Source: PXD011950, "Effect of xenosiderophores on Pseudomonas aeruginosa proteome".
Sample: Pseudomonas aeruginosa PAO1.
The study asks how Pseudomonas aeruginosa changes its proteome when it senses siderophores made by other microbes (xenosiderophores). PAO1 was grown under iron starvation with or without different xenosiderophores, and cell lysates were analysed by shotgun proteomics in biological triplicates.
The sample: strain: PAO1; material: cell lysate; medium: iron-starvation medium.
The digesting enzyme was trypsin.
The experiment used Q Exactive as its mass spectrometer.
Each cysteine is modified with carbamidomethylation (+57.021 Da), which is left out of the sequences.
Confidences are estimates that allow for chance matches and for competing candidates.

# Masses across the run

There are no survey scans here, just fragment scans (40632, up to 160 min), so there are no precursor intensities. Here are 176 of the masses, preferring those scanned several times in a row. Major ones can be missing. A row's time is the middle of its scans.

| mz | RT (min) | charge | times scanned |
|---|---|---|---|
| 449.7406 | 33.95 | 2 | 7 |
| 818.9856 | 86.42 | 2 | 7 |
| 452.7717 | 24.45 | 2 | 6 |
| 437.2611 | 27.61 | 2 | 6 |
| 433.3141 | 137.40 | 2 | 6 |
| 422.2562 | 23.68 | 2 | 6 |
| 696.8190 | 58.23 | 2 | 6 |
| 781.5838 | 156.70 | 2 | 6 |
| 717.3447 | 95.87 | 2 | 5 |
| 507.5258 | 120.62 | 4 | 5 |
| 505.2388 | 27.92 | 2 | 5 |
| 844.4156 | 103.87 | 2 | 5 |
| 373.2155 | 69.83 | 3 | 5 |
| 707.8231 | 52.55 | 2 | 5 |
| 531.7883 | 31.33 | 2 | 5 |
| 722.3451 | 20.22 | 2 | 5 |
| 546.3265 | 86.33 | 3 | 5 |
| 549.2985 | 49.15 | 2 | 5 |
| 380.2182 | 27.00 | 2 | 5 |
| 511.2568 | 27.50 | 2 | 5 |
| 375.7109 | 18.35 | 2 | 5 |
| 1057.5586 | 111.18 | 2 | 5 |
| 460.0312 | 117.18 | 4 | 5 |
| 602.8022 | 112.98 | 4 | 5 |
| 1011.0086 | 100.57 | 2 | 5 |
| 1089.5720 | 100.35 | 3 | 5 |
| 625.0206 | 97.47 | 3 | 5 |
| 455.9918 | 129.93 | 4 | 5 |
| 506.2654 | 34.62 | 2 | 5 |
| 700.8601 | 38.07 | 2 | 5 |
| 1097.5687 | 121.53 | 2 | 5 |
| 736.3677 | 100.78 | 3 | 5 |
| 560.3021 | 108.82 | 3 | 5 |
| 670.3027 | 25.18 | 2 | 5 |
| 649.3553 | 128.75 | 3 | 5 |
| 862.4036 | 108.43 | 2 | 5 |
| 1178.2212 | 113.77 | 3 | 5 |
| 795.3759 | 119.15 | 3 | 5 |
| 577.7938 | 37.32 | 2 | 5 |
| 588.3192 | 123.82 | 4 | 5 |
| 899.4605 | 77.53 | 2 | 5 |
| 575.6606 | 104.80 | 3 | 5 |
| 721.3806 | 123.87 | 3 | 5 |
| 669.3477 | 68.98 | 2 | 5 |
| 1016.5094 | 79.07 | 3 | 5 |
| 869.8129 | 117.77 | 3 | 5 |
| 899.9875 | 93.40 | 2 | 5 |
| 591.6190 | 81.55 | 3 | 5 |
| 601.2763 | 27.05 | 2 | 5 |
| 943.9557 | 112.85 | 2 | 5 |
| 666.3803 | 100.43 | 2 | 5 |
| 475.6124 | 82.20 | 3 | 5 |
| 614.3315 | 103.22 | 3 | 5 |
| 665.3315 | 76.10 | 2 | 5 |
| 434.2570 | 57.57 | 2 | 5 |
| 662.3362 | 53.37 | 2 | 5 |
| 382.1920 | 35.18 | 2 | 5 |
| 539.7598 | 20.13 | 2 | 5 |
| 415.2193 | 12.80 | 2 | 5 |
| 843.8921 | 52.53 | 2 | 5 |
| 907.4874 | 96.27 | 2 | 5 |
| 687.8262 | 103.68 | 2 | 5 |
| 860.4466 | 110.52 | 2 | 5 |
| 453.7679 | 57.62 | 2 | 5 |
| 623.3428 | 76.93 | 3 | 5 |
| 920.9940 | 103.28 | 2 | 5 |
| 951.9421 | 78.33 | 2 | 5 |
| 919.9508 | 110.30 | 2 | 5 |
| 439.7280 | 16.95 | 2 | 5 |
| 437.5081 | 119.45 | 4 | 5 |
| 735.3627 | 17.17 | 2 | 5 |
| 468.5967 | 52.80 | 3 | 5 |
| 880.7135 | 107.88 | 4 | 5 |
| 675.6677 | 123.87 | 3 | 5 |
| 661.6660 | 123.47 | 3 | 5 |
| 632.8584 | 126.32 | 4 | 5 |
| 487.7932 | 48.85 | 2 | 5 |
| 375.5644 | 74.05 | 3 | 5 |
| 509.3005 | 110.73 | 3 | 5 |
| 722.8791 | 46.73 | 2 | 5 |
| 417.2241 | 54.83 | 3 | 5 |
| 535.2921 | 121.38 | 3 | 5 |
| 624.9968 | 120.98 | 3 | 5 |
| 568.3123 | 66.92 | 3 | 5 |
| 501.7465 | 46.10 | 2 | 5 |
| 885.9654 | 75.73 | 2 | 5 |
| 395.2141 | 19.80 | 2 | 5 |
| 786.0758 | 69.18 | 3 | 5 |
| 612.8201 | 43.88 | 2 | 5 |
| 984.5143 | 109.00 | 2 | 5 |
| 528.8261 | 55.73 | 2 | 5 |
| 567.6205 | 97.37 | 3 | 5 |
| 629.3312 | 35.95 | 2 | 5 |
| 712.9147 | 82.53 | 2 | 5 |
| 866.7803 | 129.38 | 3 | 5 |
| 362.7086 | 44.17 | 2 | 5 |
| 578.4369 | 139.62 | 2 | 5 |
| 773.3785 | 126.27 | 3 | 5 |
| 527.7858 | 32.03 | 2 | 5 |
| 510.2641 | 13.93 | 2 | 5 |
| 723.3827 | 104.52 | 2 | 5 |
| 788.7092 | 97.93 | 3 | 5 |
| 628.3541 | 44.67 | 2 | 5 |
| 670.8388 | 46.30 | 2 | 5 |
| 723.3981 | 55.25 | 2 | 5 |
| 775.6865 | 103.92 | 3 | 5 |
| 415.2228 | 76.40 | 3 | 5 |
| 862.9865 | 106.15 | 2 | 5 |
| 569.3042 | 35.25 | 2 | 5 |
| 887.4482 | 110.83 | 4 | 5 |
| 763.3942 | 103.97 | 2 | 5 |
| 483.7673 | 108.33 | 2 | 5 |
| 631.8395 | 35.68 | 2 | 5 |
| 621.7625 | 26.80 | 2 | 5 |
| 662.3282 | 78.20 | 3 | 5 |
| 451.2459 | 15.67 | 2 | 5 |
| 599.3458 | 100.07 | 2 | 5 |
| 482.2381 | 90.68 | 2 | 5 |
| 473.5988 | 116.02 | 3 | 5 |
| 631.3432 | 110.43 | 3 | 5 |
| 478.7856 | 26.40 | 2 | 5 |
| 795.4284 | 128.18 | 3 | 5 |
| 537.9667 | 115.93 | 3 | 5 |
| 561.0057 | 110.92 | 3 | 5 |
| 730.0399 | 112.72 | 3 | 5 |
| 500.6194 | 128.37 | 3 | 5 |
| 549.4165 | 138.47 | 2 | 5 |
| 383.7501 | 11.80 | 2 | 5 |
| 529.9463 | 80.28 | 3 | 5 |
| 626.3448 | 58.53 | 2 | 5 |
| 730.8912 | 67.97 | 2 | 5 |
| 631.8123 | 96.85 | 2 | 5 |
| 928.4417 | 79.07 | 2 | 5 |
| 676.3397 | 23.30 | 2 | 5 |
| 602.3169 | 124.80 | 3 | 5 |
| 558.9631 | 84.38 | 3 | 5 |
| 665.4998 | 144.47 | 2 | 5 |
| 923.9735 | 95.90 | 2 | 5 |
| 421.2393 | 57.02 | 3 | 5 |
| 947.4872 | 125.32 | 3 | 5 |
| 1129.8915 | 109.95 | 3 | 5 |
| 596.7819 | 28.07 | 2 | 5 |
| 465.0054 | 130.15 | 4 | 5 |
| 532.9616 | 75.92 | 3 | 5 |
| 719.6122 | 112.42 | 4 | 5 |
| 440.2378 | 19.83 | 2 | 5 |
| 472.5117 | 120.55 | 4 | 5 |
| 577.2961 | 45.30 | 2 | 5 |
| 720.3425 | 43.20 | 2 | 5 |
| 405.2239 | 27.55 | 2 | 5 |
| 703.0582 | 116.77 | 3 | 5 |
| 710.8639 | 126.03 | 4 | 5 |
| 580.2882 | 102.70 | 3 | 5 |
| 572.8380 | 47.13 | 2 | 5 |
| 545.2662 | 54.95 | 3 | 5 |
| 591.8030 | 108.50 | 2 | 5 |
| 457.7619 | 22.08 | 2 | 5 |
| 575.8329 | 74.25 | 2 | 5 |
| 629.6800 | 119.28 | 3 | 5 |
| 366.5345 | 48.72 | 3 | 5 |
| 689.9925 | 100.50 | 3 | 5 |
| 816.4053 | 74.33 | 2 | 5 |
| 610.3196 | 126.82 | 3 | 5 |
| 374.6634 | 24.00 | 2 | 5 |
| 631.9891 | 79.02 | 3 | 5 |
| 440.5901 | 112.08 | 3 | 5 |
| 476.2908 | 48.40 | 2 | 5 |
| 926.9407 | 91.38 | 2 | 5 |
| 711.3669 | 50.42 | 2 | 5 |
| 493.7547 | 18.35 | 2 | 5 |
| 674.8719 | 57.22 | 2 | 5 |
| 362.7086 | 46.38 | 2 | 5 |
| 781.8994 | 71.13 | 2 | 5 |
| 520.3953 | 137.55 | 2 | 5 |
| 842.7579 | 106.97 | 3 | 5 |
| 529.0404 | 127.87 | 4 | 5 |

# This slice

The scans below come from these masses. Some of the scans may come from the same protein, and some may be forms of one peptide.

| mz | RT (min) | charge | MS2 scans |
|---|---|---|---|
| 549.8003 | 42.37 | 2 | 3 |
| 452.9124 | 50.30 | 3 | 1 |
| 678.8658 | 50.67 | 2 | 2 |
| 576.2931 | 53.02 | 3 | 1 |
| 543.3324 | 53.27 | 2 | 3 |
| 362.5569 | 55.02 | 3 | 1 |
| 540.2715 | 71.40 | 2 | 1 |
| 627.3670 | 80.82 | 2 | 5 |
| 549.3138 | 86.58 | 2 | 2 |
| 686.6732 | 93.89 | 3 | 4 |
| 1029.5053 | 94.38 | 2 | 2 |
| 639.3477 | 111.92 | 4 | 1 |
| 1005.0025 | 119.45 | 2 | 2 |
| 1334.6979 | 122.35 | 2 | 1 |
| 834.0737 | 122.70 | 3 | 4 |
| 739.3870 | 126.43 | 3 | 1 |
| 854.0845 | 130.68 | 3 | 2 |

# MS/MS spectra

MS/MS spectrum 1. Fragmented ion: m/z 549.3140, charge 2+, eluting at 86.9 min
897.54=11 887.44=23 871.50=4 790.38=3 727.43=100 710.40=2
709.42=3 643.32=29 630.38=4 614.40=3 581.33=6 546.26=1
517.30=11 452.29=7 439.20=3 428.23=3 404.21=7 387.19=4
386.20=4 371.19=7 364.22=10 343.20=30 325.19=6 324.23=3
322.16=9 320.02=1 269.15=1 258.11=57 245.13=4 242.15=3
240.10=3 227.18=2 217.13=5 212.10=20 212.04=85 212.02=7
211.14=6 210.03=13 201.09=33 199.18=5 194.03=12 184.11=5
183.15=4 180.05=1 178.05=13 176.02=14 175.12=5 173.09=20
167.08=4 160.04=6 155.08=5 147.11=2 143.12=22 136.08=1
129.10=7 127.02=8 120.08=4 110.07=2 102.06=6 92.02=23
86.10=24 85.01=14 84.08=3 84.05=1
Interpreted peaks: 84.05 (imm. E-18), 84.08 (imm. K-17), 86.10 (imm. L/I), 102.06 (imm. E), 129.10 (y1-18), 147.11 (y1), 173.09 (a2), 183.15 (IP-28 internal), 199.18 (LL-28 internal), 201.09 (b2), 211.14 (IP internal), 227.18 (LL internal), 240.10 (b3-18), 242.15 (LQ internal), 258.11 (b3), 324.23 (IPL internal), 343.20 (a4), 364.22 (y6^2), 371.19 (b4), 386.20 (y3-18), 387.19 (y3-17), 404.21 (y3), 452.29 (PLLQ internal), 517.30 (y4), 581.33 (b6), 630.38 (y5), 709.42 (y6-18), 710.40 (y6-17), 727.43 (y6), 897.54 (y8)
Rank 1: AEGIPLLQEK 99%

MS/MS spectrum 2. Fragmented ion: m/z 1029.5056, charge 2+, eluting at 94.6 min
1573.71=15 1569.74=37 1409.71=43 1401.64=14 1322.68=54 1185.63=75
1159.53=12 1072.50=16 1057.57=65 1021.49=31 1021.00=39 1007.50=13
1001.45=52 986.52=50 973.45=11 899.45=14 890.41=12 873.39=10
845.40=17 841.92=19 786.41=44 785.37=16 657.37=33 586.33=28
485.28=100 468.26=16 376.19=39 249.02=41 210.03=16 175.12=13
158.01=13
Interpreted peaks: 175.12 (y1), 376.19 (b3), 468.26 (y4-17), 485.28 (y4), 586.33 (y5), 657.37 (y6), 785.37 (y14^2), 786.41 (y7), 841.92 (y15^2), 845.40 (a7), 873.39 (b7), 890.41 (y16-18^2), 973.45 (a8), 986.52 (y9), 1001.45 (b8), 1021.00 (precursor-17^2), 1057.57 (y10), 1159.53 (b10), 1185.63 (y11), 1322.68 (y12), 1401.64 (b12), 1409.71 (y13), 1569.74 (y14), 1573.71 (b14)
Rank 1: IFDLCSHQASLEATPVNR 99%

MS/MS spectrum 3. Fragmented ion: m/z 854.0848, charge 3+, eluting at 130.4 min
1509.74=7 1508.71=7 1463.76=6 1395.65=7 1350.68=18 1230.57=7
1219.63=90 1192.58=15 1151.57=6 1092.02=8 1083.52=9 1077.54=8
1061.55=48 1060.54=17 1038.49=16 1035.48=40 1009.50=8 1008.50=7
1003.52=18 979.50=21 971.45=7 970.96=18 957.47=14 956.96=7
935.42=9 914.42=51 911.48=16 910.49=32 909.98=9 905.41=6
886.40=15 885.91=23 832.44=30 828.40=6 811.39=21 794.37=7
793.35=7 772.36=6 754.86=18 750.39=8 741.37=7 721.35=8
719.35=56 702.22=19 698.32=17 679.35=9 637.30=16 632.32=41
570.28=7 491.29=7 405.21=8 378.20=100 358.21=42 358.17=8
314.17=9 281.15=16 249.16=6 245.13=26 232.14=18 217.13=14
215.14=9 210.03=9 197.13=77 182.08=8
Interpreted peaks: 182.08 (y1), 281.15 (y2), 314.17 (AEL internal), 378.20 (y3), 491.29 (y4), 698.32 (b12^2), 754.86 (b13^2), 828.40 (b14^2), 885.91 (b15^2), 905.41 (b16-18^2), 914.42 (b16^2), 970.96 (b17^2), 1035.48 (b18^2), 1038.49 (b9), 1083.52 (b19-17^2), 1092.02 (b19^2), 1151.57 (b10), 1395.65 (b12), 1508.71 (b13)
Rank 1: AVQCHNKAELDELFDGIELPVY 99%

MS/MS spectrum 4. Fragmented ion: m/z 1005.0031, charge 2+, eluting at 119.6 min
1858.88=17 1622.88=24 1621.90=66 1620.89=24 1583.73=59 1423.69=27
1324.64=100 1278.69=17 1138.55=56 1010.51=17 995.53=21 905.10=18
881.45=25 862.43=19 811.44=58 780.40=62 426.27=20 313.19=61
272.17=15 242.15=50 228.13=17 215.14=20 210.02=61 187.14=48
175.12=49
Interpreted peaks: 175.12 (y1), 242.15 (b2), 272.17 (y2), 313.19 (b3), 426.27 (b4), 780.40 (y6), 881.45 (y7), 1010.51 (y8), 1138.55 (y9), 1324.64 (y10), 1423.69 (y11), 1583.73 (y12)
Rank 1: LQALCVWQETPYFTPR 99%

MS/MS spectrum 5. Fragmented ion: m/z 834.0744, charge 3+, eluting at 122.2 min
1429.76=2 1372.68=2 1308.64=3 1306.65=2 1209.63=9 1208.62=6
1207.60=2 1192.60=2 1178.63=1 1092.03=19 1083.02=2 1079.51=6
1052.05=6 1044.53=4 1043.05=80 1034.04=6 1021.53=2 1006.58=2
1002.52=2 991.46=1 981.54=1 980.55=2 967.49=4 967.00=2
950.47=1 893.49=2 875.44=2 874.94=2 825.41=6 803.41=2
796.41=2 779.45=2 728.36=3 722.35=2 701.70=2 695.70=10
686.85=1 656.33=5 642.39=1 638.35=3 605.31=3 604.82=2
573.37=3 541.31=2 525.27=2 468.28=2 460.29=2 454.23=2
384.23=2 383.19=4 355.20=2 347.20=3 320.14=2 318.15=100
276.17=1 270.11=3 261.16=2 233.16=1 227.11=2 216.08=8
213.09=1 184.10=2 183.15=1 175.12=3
Interpreted peaks: no assignments
Rank 1: no reliable match
Several fragments fit a peptide of similar m/z: LPDGLAALSAAFYPSAKPLSTEAAH, 3+, precursor 833.44. Ions: 227.11 (y2), 383.19 (b4), 638.35 (b7), 728.36 (y7), 825.41 (y8), 1208.62 (y12)

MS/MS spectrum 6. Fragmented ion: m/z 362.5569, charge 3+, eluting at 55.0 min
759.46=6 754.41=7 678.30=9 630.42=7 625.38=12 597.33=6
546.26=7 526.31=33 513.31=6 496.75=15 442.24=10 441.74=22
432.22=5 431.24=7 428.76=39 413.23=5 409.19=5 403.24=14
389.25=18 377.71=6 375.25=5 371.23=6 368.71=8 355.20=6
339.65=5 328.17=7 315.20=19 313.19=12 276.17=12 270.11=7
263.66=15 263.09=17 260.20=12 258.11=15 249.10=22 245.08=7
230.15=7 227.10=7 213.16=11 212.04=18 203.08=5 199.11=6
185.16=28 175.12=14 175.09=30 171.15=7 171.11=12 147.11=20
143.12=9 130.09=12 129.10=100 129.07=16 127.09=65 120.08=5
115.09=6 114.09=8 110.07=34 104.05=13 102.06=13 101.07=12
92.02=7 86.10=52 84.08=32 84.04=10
Interpreted peaks: 84.04 (imm. E-18), 84.08 (imm. K-17), 86.10 (imm. L/I), 102.06 (imm. E), 129.10 (y1-18), 130.09 (y1-17), 147.11 (y1), 230.15 (b2), 260.20 (y2), 371.23 (y3-18), 428.76 (y7^2), 630.42 (y5), 759.46 (y6)
Rank 1: TKPEKIEIK 99%

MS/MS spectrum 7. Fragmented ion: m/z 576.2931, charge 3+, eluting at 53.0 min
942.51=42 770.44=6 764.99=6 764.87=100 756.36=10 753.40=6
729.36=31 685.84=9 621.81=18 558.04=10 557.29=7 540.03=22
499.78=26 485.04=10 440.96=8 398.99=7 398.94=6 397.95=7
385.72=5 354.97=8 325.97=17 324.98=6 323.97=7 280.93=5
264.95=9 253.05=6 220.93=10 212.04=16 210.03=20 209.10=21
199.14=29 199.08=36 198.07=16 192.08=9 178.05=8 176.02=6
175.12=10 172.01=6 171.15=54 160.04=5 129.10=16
Interpreted peaks: 171.15 (a2), 175.12 (y1), 199.14 (b2), 385.72 (y7^2), 499.78 (y9^2), 557.29 (y10^2), 621.81 (y11^2), 685.84 (y12^2), 729.36 (y13^2), 753.40 (y7-17), 756.36 (y14-17^2), 764.87 (y14^2), 770.44 (y7)
Rank 1: VVASQEDVEPGVGRER 99%

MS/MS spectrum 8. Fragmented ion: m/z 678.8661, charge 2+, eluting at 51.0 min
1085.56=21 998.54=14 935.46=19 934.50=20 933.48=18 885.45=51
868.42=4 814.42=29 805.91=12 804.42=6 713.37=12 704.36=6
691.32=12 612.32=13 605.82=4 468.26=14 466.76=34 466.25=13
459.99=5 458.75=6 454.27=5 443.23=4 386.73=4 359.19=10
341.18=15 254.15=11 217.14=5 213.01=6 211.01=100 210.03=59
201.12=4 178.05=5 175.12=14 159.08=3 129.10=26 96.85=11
Interpreted peaks: 159.08 (b2), 175.12 (y1), 254.15 (b3-18), 341.18 (b4-18), 359.19 (b4), 443.23 (y8^2), 454.27 (b5-18), 612.32 (y5), 713.37 (y6), 814.42 (y7), 868.42 (y8-17), 885.45 (y8), 998.54 (y9), 1085.56 (y10)
Rank 1: GTLSIATTHTQAR 99%

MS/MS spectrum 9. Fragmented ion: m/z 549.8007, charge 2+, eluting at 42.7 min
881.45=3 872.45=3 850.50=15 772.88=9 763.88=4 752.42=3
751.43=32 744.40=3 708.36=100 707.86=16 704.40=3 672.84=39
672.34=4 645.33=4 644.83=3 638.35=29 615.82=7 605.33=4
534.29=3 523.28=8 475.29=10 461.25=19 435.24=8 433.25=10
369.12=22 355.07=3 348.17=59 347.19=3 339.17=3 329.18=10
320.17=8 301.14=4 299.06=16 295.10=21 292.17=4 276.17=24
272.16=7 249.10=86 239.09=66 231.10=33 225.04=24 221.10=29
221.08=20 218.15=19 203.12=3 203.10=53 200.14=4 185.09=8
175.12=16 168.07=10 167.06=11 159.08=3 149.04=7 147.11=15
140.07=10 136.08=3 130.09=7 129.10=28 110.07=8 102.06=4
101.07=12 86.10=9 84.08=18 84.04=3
Interpreted peaks: 84.04 (a1), 84.08 (imm. K-17), 86.10 (imm. L/I), 101.07 (imm. Q), 102.06 (imm. E), 110.07 (imm. H), 129.10 (y1-18), 130.09 (y1-17), 136.08 (imm. Y), 147.11 (y1), 200.14 (y2-18), 218.15 (y2), 221.10 (a2), 249.10 (b2), 320.17 (a3), 329.18 (y3-18), 347.19 (y3), 348.17 (b3), 433.25 (a4), 461.25 (b4), 475.29 (y4), 534.29 (IYKE internal), 638.35 (y5), 751.43 (y6), 850.50 (y7), 881.45 (b7)
Rank 1: [-17.0265]-QHVIYKEAK 99%

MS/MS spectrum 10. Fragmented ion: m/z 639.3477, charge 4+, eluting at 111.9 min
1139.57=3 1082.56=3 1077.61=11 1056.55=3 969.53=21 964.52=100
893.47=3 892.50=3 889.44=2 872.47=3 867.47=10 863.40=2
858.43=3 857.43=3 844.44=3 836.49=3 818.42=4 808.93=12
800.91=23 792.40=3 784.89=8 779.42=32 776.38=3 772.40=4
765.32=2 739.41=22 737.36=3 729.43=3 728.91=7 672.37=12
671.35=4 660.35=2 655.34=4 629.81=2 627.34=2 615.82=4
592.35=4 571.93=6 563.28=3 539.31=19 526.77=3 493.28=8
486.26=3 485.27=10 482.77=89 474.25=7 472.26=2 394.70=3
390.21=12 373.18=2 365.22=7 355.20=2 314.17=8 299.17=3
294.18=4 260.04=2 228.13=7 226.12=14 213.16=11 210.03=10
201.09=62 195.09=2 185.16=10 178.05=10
Interpreted peaks: no assignments
Rank 1: not identified

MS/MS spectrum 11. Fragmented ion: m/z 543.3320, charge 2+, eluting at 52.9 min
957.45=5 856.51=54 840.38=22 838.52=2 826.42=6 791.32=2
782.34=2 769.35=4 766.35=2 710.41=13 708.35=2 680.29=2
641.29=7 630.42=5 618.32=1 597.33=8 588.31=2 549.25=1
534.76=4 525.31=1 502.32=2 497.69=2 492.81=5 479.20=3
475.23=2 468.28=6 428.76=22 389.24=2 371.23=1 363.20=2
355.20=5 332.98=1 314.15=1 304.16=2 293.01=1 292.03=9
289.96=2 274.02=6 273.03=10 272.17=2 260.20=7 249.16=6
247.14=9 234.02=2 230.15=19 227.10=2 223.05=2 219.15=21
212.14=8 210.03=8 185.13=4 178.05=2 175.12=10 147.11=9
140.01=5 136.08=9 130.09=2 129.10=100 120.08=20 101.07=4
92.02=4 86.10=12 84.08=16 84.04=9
The same neutral mass as scan 6, at another charge, but 2 min earlier. The peaks in common include scan 6's b2, y1, y2, y5 and y7^2.
Interpreted peaks: 84.04 (imm. E-18), 84.08 (imm. K-17), 86.10 (imm. L/I), 129.10 (y1-18), 130.09 (y1-17), 147.11 (y1), 212.14 (b2-18), 230.15 (b2), 260.20 (y2), 355.20 (KPE internal), 371.23 (y3-18), 389.24 (y3), 428.76 (y7^2), 468.28 (PEKI internal), 492.81 (y8^2), 502.32 (y4), 597.33 (PEKIE internal), 630.42 (y5), 710.41 (PEKIEI internal), 856.51 (y7)
Rank 1: TKPEKIEIK 99%
Probably mixed in: FVAQYDSTR, 2+, precursor 543.76. Ions: 175.12 (y1), 247.14 (b2), 363.20 (y3), 641.29 (y5), 769.35 (y6), 840.38 (y7)

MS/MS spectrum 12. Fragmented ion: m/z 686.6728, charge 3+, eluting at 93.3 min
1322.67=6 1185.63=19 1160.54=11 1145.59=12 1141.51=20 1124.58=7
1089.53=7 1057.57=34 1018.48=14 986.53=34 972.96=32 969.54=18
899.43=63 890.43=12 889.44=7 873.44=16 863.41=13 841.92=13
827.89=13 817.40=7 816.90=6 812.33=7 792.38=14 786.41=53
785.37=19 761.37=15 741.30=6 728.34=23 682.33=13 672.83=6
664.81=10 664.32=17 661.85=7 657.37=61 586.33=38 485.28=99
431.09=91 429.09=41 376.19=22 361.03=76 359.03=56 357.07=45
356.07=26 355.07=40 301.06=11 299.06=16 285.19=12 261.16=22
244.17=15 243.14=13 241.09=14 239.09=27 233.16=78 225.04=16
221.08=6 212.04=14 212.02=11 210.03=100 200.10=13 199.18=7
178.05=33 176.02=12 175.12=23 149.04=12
Same neutral mass as scan 2, in a different charge state. Recurring here: that scan's y6, y7, y9, y10, y11, y12, y14^2 and y15^2.
Interpreted peaks: 175.12 (y1), 200.10 (QA internal), 233.16 (a2), 243.14 (y4^2), 261.16 (b2), 376.19 (b3), 485.28 (y4), 586.33 (y5), 657.37 (y6), 661.85 (y12^2), 785.37 (y14^2), 786.41 (y7), 841.92 (y15^2), 890.43 (y16-18^2), 899.43 (y16^2), 972.96 (y17^2), 986.53 (y9), 1057.57 (y10), 1141.51 (b10-18), 1185.63 (y11), 1322.67 (y12)
Rank 1: IFDLCSHQASLEATPVNR 99%

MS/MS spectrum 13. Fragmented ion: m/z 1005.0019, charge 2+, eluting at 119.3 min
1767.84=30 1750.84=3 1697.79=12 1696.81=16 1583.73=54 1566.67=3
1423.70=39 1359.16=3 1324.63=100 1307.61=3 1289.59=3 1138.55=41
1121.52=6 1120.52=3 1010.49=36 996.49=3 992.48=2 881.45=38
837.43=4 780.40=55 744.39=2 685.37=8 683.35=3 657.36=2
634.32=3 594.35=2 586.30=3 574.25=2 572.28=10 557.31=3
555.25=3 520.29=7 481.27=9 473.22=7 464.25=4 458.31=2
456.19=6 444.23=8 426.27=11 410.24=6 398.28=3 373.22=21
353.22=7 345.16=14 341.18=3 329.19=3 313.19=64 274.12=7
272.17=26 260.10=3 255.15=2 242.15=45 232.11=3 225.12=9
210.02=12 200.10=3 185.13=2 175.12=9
Same precursor as scan 4 and at about the same time. The peaks in common include that scan's y2, y6, y7, y8, y9, y10, y11 and y12.
Interpreted peaks: 175.12 (y1), 185.13 (AL internal), 200.10 (QA internal), 225.12 (b2-17), 232.11 (CV-28 internal), 242.15 (b2), 255.15 (y2-17), 260.10 (CV internal), 272.17 (y2), 274.12 (LC internal), 313.19 (b3), 345.16 (ALC internal), 373.22 (y3), 398.28 (a4), 426.27 (b4), 444.23 (ALCV internal), 473.22 (QALC internal), 520.29 (y4), 574.25 (CVWQ internal), 586.30 (b5), 683.35 (y5), 685.37 (b6), 780.40 (y6), 881.45 (y7), 992.48 (y8-18), 996.49 (precursor-17^2), 1010.49 (y8), 1121.52 (y9-17), 1138.55 (y9), 1307.61 (y10-17), 1324.63 (y10), 1423.70 (y11), 1583.73 (y12), 1696.81 (y13), 1750.84 (y14-17), 1767.84 (y14)
Rank 1: LQALCVWQETPYFTPR 99%

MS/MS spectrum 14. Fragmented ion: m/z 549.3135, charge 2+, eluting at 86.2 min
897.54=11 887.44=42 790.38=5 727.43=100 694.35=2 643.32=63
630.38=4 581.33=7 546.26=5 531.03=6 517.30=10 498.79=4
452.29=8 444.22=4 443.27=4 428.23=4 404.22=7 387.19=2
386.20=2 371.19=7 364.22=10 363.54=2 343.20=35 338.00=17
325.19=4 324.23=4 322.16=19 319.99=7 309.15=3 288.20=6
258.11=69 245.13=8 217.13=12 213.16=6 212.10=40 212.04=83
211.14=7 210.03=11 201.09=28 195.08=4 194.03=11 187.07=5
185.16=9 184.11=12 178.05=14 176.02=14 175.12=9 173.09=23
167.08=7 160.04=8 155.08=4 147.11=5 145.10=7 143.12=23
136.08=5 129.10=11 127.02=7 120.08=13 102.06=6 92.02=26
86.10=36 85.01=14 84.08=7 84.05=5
Same precursor as scan 1. The peaks in common include scan 1's b6, y1, y3, y4, y5, y6, y6^2 and y8.
Interpreted peaks: 84.05 (imm. E-18), 84.08 (imm. K-17), 86.10 (imm. L/I), 102.06 (imm. E), 129.10 (y1-18), 147.11 (y1), 173.09 (a2), 201.09 (b2), 258.11 (b3), 324.23 (IPL internal), 343.20 (a4), 364.22 (y6^2), 371.19 (b4), 386.20 (y3-18), 387.19 (y3-17), 404.22 (y3), 452.29 (PLLQ internal), 517.30 (y4), 581.33 (b6), 630.38 (y5), 727.43 (y6), 897.54 (y8)
Rank 1: AEGIPLLQEK 99%

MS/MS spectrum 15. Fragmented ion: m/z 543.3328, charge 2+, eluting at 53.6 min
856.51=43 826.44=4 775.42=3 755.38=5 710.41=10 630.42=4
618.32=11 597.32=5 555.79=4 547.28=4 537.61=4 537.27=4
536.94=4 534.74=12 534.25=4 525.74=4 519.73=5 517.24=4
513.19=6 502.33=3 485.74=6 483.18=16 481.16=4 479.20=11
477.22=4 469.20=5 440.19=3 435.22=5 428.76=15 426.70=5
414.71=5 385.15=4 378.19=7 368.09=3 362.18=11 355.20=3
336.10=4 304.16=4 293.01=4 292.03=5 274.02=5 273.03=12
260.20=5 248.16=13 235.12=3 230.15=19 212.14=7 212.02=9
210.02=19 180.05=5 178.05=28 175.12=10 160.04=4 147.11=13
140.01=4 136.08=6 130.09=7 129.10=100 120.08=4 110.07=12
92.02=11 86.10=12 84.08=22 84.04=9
The same precursor as scan 11. Recurring here: that scan's b2, y1, y2, y4, y5, y7 and y7^2.
Interpreted peaks: 84.04 (imm. E-18), 84.08 (imm. K-17), 86.10 (imm. L/I), 129.10 (y1-18), 130.09 (y1-17), 147.11 (y1), 212.14 (b2-18), 230.15 (b2), 260.20 (y2), 355.20 (KPE internal), 428.76 (y7^2), 502.33 (y4), 597.32 (PEKIE internal), 630.42 (y5), 710.41 (PEKIEI internal), 856.51 (y7)
Rank 1: TKPEKIEIK 99%

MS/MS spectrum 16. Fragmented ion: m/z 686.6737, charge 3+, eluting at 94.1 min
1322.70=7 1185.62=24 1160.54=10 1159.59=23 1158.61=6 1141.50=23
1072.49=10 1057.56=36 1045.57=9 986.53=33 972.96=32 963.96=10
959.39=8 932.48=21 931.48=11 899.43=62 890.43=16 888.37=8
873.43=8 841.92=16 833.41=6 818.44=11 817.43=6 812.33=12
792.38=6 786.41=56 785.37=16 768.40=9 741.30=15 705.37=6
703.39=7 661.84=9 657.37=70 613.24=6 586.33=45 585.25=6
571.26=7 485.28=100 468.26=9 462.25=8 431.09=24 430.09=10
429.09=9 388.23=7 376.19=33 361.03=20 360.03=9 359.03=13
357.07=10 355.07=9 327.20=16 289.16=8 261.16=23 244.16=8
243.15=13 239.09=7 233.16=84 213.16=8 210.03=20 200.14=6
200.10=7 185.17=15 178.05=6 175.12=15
Same neutral mass as scan 2, in a different charge state. Recurring here: that scan's y5, y6, y7, y9, y10, y11, y14^2 and y15^2.
Interpreted peaks: 175.12 (y1), 200.10 (QA internal), 233.16 (a2), 243.15 (y4^2), 261.16 (b2), 289.16 (y2), 376.19 (b3), 388.23 (y3), 468.26 (y4-17), 485.28 (y4), 571.26 (b10-18^2), 586.33 (y5), 657.37 (y6), 661.84 (y12^2), 768.40 (y7-18), 785.37 (y14^2), 786.41 (y7), 833.41 (y15-17^2), 841.92 (y15^2), 890.43 (y16-18^2), 899.43 (y16^2), 963.96 (y17-18^2), 972.96 (y17^2), 986.53 (y9), 1057.56 (y10), 1072.49 (b9), 1141.50 (b10-18), 1185.62 (y11)
Rank 1: IFDLCSHQASLEATPVNR 99%

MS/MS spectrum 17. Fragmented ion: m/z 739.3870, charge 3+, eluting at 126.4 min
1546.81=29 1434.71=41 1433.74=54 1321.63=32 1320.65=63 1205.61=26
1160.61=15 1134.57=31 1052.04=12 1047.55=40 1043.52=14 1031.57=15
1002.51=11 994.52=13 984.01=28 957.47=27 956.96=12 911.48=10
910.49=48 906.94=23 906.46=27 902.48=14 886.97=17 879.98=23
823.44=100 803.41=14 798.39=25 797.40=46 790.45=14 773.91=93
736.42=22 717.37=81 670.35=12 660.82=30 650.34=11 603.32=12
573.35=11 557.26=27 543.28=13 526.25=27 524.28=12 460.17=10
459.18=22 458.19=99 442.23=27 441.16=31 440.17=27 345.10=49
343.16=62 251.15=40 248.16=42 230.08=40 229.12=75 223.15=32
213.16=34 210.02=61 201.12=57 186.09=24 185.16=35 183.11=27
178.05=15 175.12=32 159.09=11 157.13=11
Interpreted peaks: 185.16 (LV-28 internal), 201.12 (a2), 213.16 (LV internal), 223.15 (HL-28 internal), 229.12 (b2), 230.08 (DN internal), 248.16 (y2), 251.15 (HL internal), 343.16 (b3), 345.10 (DND internal), 440.17 (b4-18), 441.16 (b4-17), 442.23 (NDLV internal), 458.19 (b4), 524.28 (y9^2), 603.32 (y11^2), 650.34 (y6), 660.82 (y12^2), 670.35 (b6), 717.37 (y13^2), 773.91 (y14^2), 797.40 (y7), 823.44 (y15^2), 879.98 (y16^2), 910.49 (y8), 994.52 (y18^2), 1043.52 (y19-17^2), 1047.55 (y9), 1052.04 (y19^2), 1134.57 (y10), 1205.61 (y11), 1320.65 (y12), 1433.74 (y13), 1546.81 (y14)
Rank 1: LDNDLVILDASHLFESSVTK 99%

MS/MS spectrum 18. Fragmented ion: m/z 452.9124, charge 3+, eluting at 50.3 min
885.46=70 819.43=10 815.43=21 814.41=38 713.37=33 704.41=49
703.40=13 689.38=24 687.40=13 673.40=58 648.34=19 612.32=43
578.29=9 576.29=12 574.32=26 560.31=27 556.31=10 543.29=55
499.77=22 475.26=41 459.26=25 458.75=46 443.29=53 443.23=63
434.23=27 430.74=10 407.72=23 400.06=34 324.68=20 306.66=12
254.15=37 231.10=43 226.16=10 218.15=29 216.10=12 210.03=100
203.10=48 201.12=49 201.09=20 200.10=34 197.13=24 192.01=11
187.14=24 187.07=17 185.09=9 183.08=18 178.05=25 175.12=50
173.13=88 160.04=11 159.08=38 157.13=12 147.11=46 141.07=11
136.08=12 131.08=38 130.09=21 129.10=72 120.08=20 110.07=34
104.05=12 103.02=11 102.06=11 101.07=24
The same neutral mass as scan 8, in a different charge state. Recurring here: that scan's b2, y1, y5, y6, y7, y8 and y8^2.
Interpreted peaks: 101.07 (imm. Q), 110.07 (imm. H), 131.08 (a2), 141.07 (b2-18), 159.08 (b2), 175.12 (y1), 254.15 (b3-18), 306.66 (y5^2), 407.72 (y7^2), 434.23 (y8-18^2), 443.23 (y8^2), 475.26 (y4), 499.77 (y9^2), 543.29 (y10^2), 612.32 (y5), 713.37 (y6), 814.41 (y7), 885.46 (y8)
Rank 1: GTLSIATTHTQAR 99%

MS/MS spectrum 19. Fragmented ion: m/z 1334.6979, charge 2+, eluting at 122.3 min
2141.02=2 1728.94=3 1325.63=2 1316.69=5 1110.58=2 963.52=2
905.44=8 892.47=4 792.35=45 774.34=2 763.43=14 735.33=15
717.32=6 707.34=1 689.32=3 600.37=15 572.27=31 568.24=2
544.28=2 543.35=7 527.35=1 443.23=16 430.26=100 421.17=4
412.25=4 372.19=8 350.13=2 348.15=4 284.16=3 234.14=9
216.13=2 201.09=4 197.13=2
Interpreted peaks: no assignments
Rank 1: no reliable match

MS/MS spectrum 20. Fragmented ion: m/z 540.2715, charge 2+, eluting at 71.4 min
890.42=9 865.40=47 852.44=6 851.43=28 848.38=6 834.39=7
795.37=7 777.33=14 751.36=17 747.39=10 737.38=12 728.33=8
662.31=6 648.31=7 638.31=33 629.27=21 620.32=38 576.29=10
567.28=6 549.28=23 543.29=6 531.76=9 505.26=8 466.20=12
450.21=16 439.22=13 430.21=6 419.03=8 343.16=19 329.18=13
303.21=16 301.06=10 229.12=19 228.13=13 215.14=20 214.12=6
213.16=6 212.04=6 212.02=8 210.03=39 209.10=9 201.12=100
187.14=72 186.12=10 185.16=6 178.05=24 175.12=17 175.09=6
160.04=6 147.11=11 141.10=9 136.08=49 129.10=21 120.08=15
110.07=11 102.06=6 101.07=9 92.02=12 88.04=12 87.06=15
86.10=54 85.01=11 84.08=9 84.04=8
Interpreted peaks: 86.10 (imm. L/I), 87.06 (imm. N), 175.12 (y1), 187.14 (a2), 215.14 (b2), 329.18 (b3), 450.21 (y4), 531.76 (precursor-17^2), 549.28 (y5), 620.32 (y6), 751.36 (y7), 848.38 (y8-17), 865.40 (y8)
Rank 1: TLNMAVSGMR 99%

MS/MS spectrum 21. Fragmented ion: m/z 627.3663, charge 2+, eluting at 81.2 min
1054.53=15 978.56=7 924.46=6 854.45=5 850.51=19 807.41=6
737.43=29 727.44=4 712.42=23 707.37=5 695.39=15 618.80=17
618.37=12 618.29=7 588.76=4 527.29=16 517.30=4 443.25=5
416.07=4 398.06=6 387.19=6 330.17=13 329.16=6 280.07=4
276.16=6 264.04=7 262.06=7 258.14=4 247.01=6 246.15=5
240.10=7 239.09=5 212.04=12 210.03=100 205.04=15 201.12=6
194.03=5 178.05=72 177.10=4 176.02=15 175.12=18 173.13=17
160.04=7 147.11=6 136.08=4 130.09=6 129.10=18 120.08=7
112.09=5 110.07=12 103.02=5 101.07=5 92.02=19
Relative to scan 1, this peptide measures about 156.10 Da heavier. Shared peaks include scan 1's y1, y4 and y6. Shifted by that mass: that scan's b4 to 527.29 (b5 here), b6 to 737.43 (b7 here).
Interpreted peaks: 101.07 (imm. Q), 112.09 (imm. R-17), 129.10 (y1-18), 130.09 (y1-17), 147.11 (y1), 258.14 (y2-18), 276.16 (y2), 387.19 (y3-17), 517.30 (y4), 527.29 (b5), 727.44 (y6), 737.43 (b7), 850.51 (b8), 978.56 (b9)
Rank 1: RAEGIPLLQEK 99%

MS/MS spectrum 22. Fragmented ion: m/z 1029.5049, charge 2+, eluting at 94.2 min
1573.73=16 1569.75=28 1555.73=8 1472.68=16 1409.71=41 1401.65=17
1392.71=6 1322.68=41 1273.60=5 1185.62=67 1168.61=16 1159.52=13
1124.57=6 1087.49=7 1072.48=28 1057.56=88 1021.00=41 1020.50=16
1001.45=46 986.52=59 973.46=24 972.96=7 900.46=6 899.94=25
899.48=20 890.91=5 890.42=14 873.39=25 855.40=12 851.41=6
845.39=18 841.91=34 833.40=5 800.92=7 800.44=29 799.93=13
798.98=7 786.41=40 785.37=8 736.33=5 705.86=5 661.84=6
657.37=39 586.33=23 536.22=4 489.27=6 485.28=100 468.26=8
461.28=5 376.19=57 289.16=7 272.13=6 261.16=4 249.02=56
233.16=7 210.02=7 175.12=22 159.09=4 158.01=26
The same neutral mass as scan 12, at another charge. Shared peaks include scan 12's y9, y10, y11, y12, y12^2, y14^2, y15^2 and y17^2.
Interpreted peaks: 175.12 (y1), 233.16 (a2), 261.16 (b2), 272.13 (y2-17), 289.16 (y2), 376.19 (b3), 461.28 (a4), 468.26 (y4-17), 485.28 (y4), 489.27 (b4), 536.22 (FDLC internal), 586.33 (y5), 657.37 (y6), 661.84 (y12^2), 736.33 (b6), 785.37 (y14^2), 786.41 (y7), 833.40 (y15-17^2), 841.91 (y15^2), 845.39 (a7), 873.39 (b7), 890.42 (y16-18^2), 890.91 (y16-17^2), 972.96 (y17^2), 986.52 (y9), 1001.45 (b8), 1020.50 (precursor-18^2), 1057.56 (y10), 1072.48 (b9), 1159.52 (b10), 1185.62 (y11), 1322.68 (y12), 1401.65 (b12), 1409.71 (y13), 1472.68 (b13), 1569.75 (y14), 1573.73 (b14)
Rank 1: IFDLCSHQASLEATPVNR 99%

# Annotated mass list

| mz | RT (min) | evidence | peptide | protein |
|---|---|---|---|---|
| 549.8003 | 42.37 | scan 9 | [-17.0265]-QHVIYKEAK | rpmG |
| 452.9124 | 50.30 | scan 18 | GTLSIATTHTQAR | cysB |
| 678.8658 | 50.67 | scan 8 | GTLSIATTHTQAR | cysB |
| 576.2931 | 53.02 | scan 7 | VVASQEDVEPGVGRER | mfd |
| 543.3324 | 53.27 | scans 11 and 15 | TKPEKIEIK | rpmG |
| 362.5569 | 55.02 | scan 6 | TKPEKIEIK | rpmG |
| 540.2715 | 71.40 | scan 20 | TLNMAVSGMR | mfd |
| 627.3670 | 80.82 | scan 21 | RAEGIPLLQEK | prpD |
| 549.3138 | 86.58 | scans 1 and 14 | AEGIPLLQEK | prpD |
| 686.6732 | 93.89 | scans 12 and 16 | IFDLCSHQASLEATPVNR | prpD |
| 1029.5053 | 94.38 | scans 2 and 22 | IFDLCSHQASLEATPVNR | prpD |
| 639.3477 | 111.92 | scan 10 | unlabelled | - |
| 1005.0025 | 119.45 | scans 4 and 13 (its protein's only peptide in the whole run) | LQALCVWQETPYFTPR | Carboxymuconolactone decarboxylase-like domain-containing protein (Q9I6M1) (rests on one peptide) |
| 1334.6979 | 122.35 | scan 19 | unlabelled | - |
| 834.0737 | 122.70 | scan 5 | unlabelled | - |
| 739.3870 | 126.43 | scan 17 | LDNDLVILDASHLFESSVTK | cysB |
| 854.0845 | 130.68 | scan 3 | AVQCHNKAELDELFDGIELPVY | cysB |

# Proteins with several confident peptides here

- Scans 1, 2, 12, 14, 16, 21 and 22: 3 peptides of 2-methylcitrate dehydratase (prpD, Q9I5E6). These scans cover residues 443-453 and 470-487 of its 494 residues.
- Scans 3, 8, 17 and 18: 3 peptides of Transcriptional regulator CysB (cysB, G3XCU6). These scans cover residues 93-105, 252-271 and 303-324 of its 324 residues.
- Scans 6, 9, 11 and 15: 2 peptides of Large ribosomal subunit protein bL33 (rpmG, Q9HTN9). These scans cover residues 25-33 and 41-49 of its 51 residues.
- Scans 7 and 20: 2 peptides of Transcription-repair-coupling factor (mfd, Q9HZK3). These scans cover residues 336-351 and 763-772 of its 1148 residues.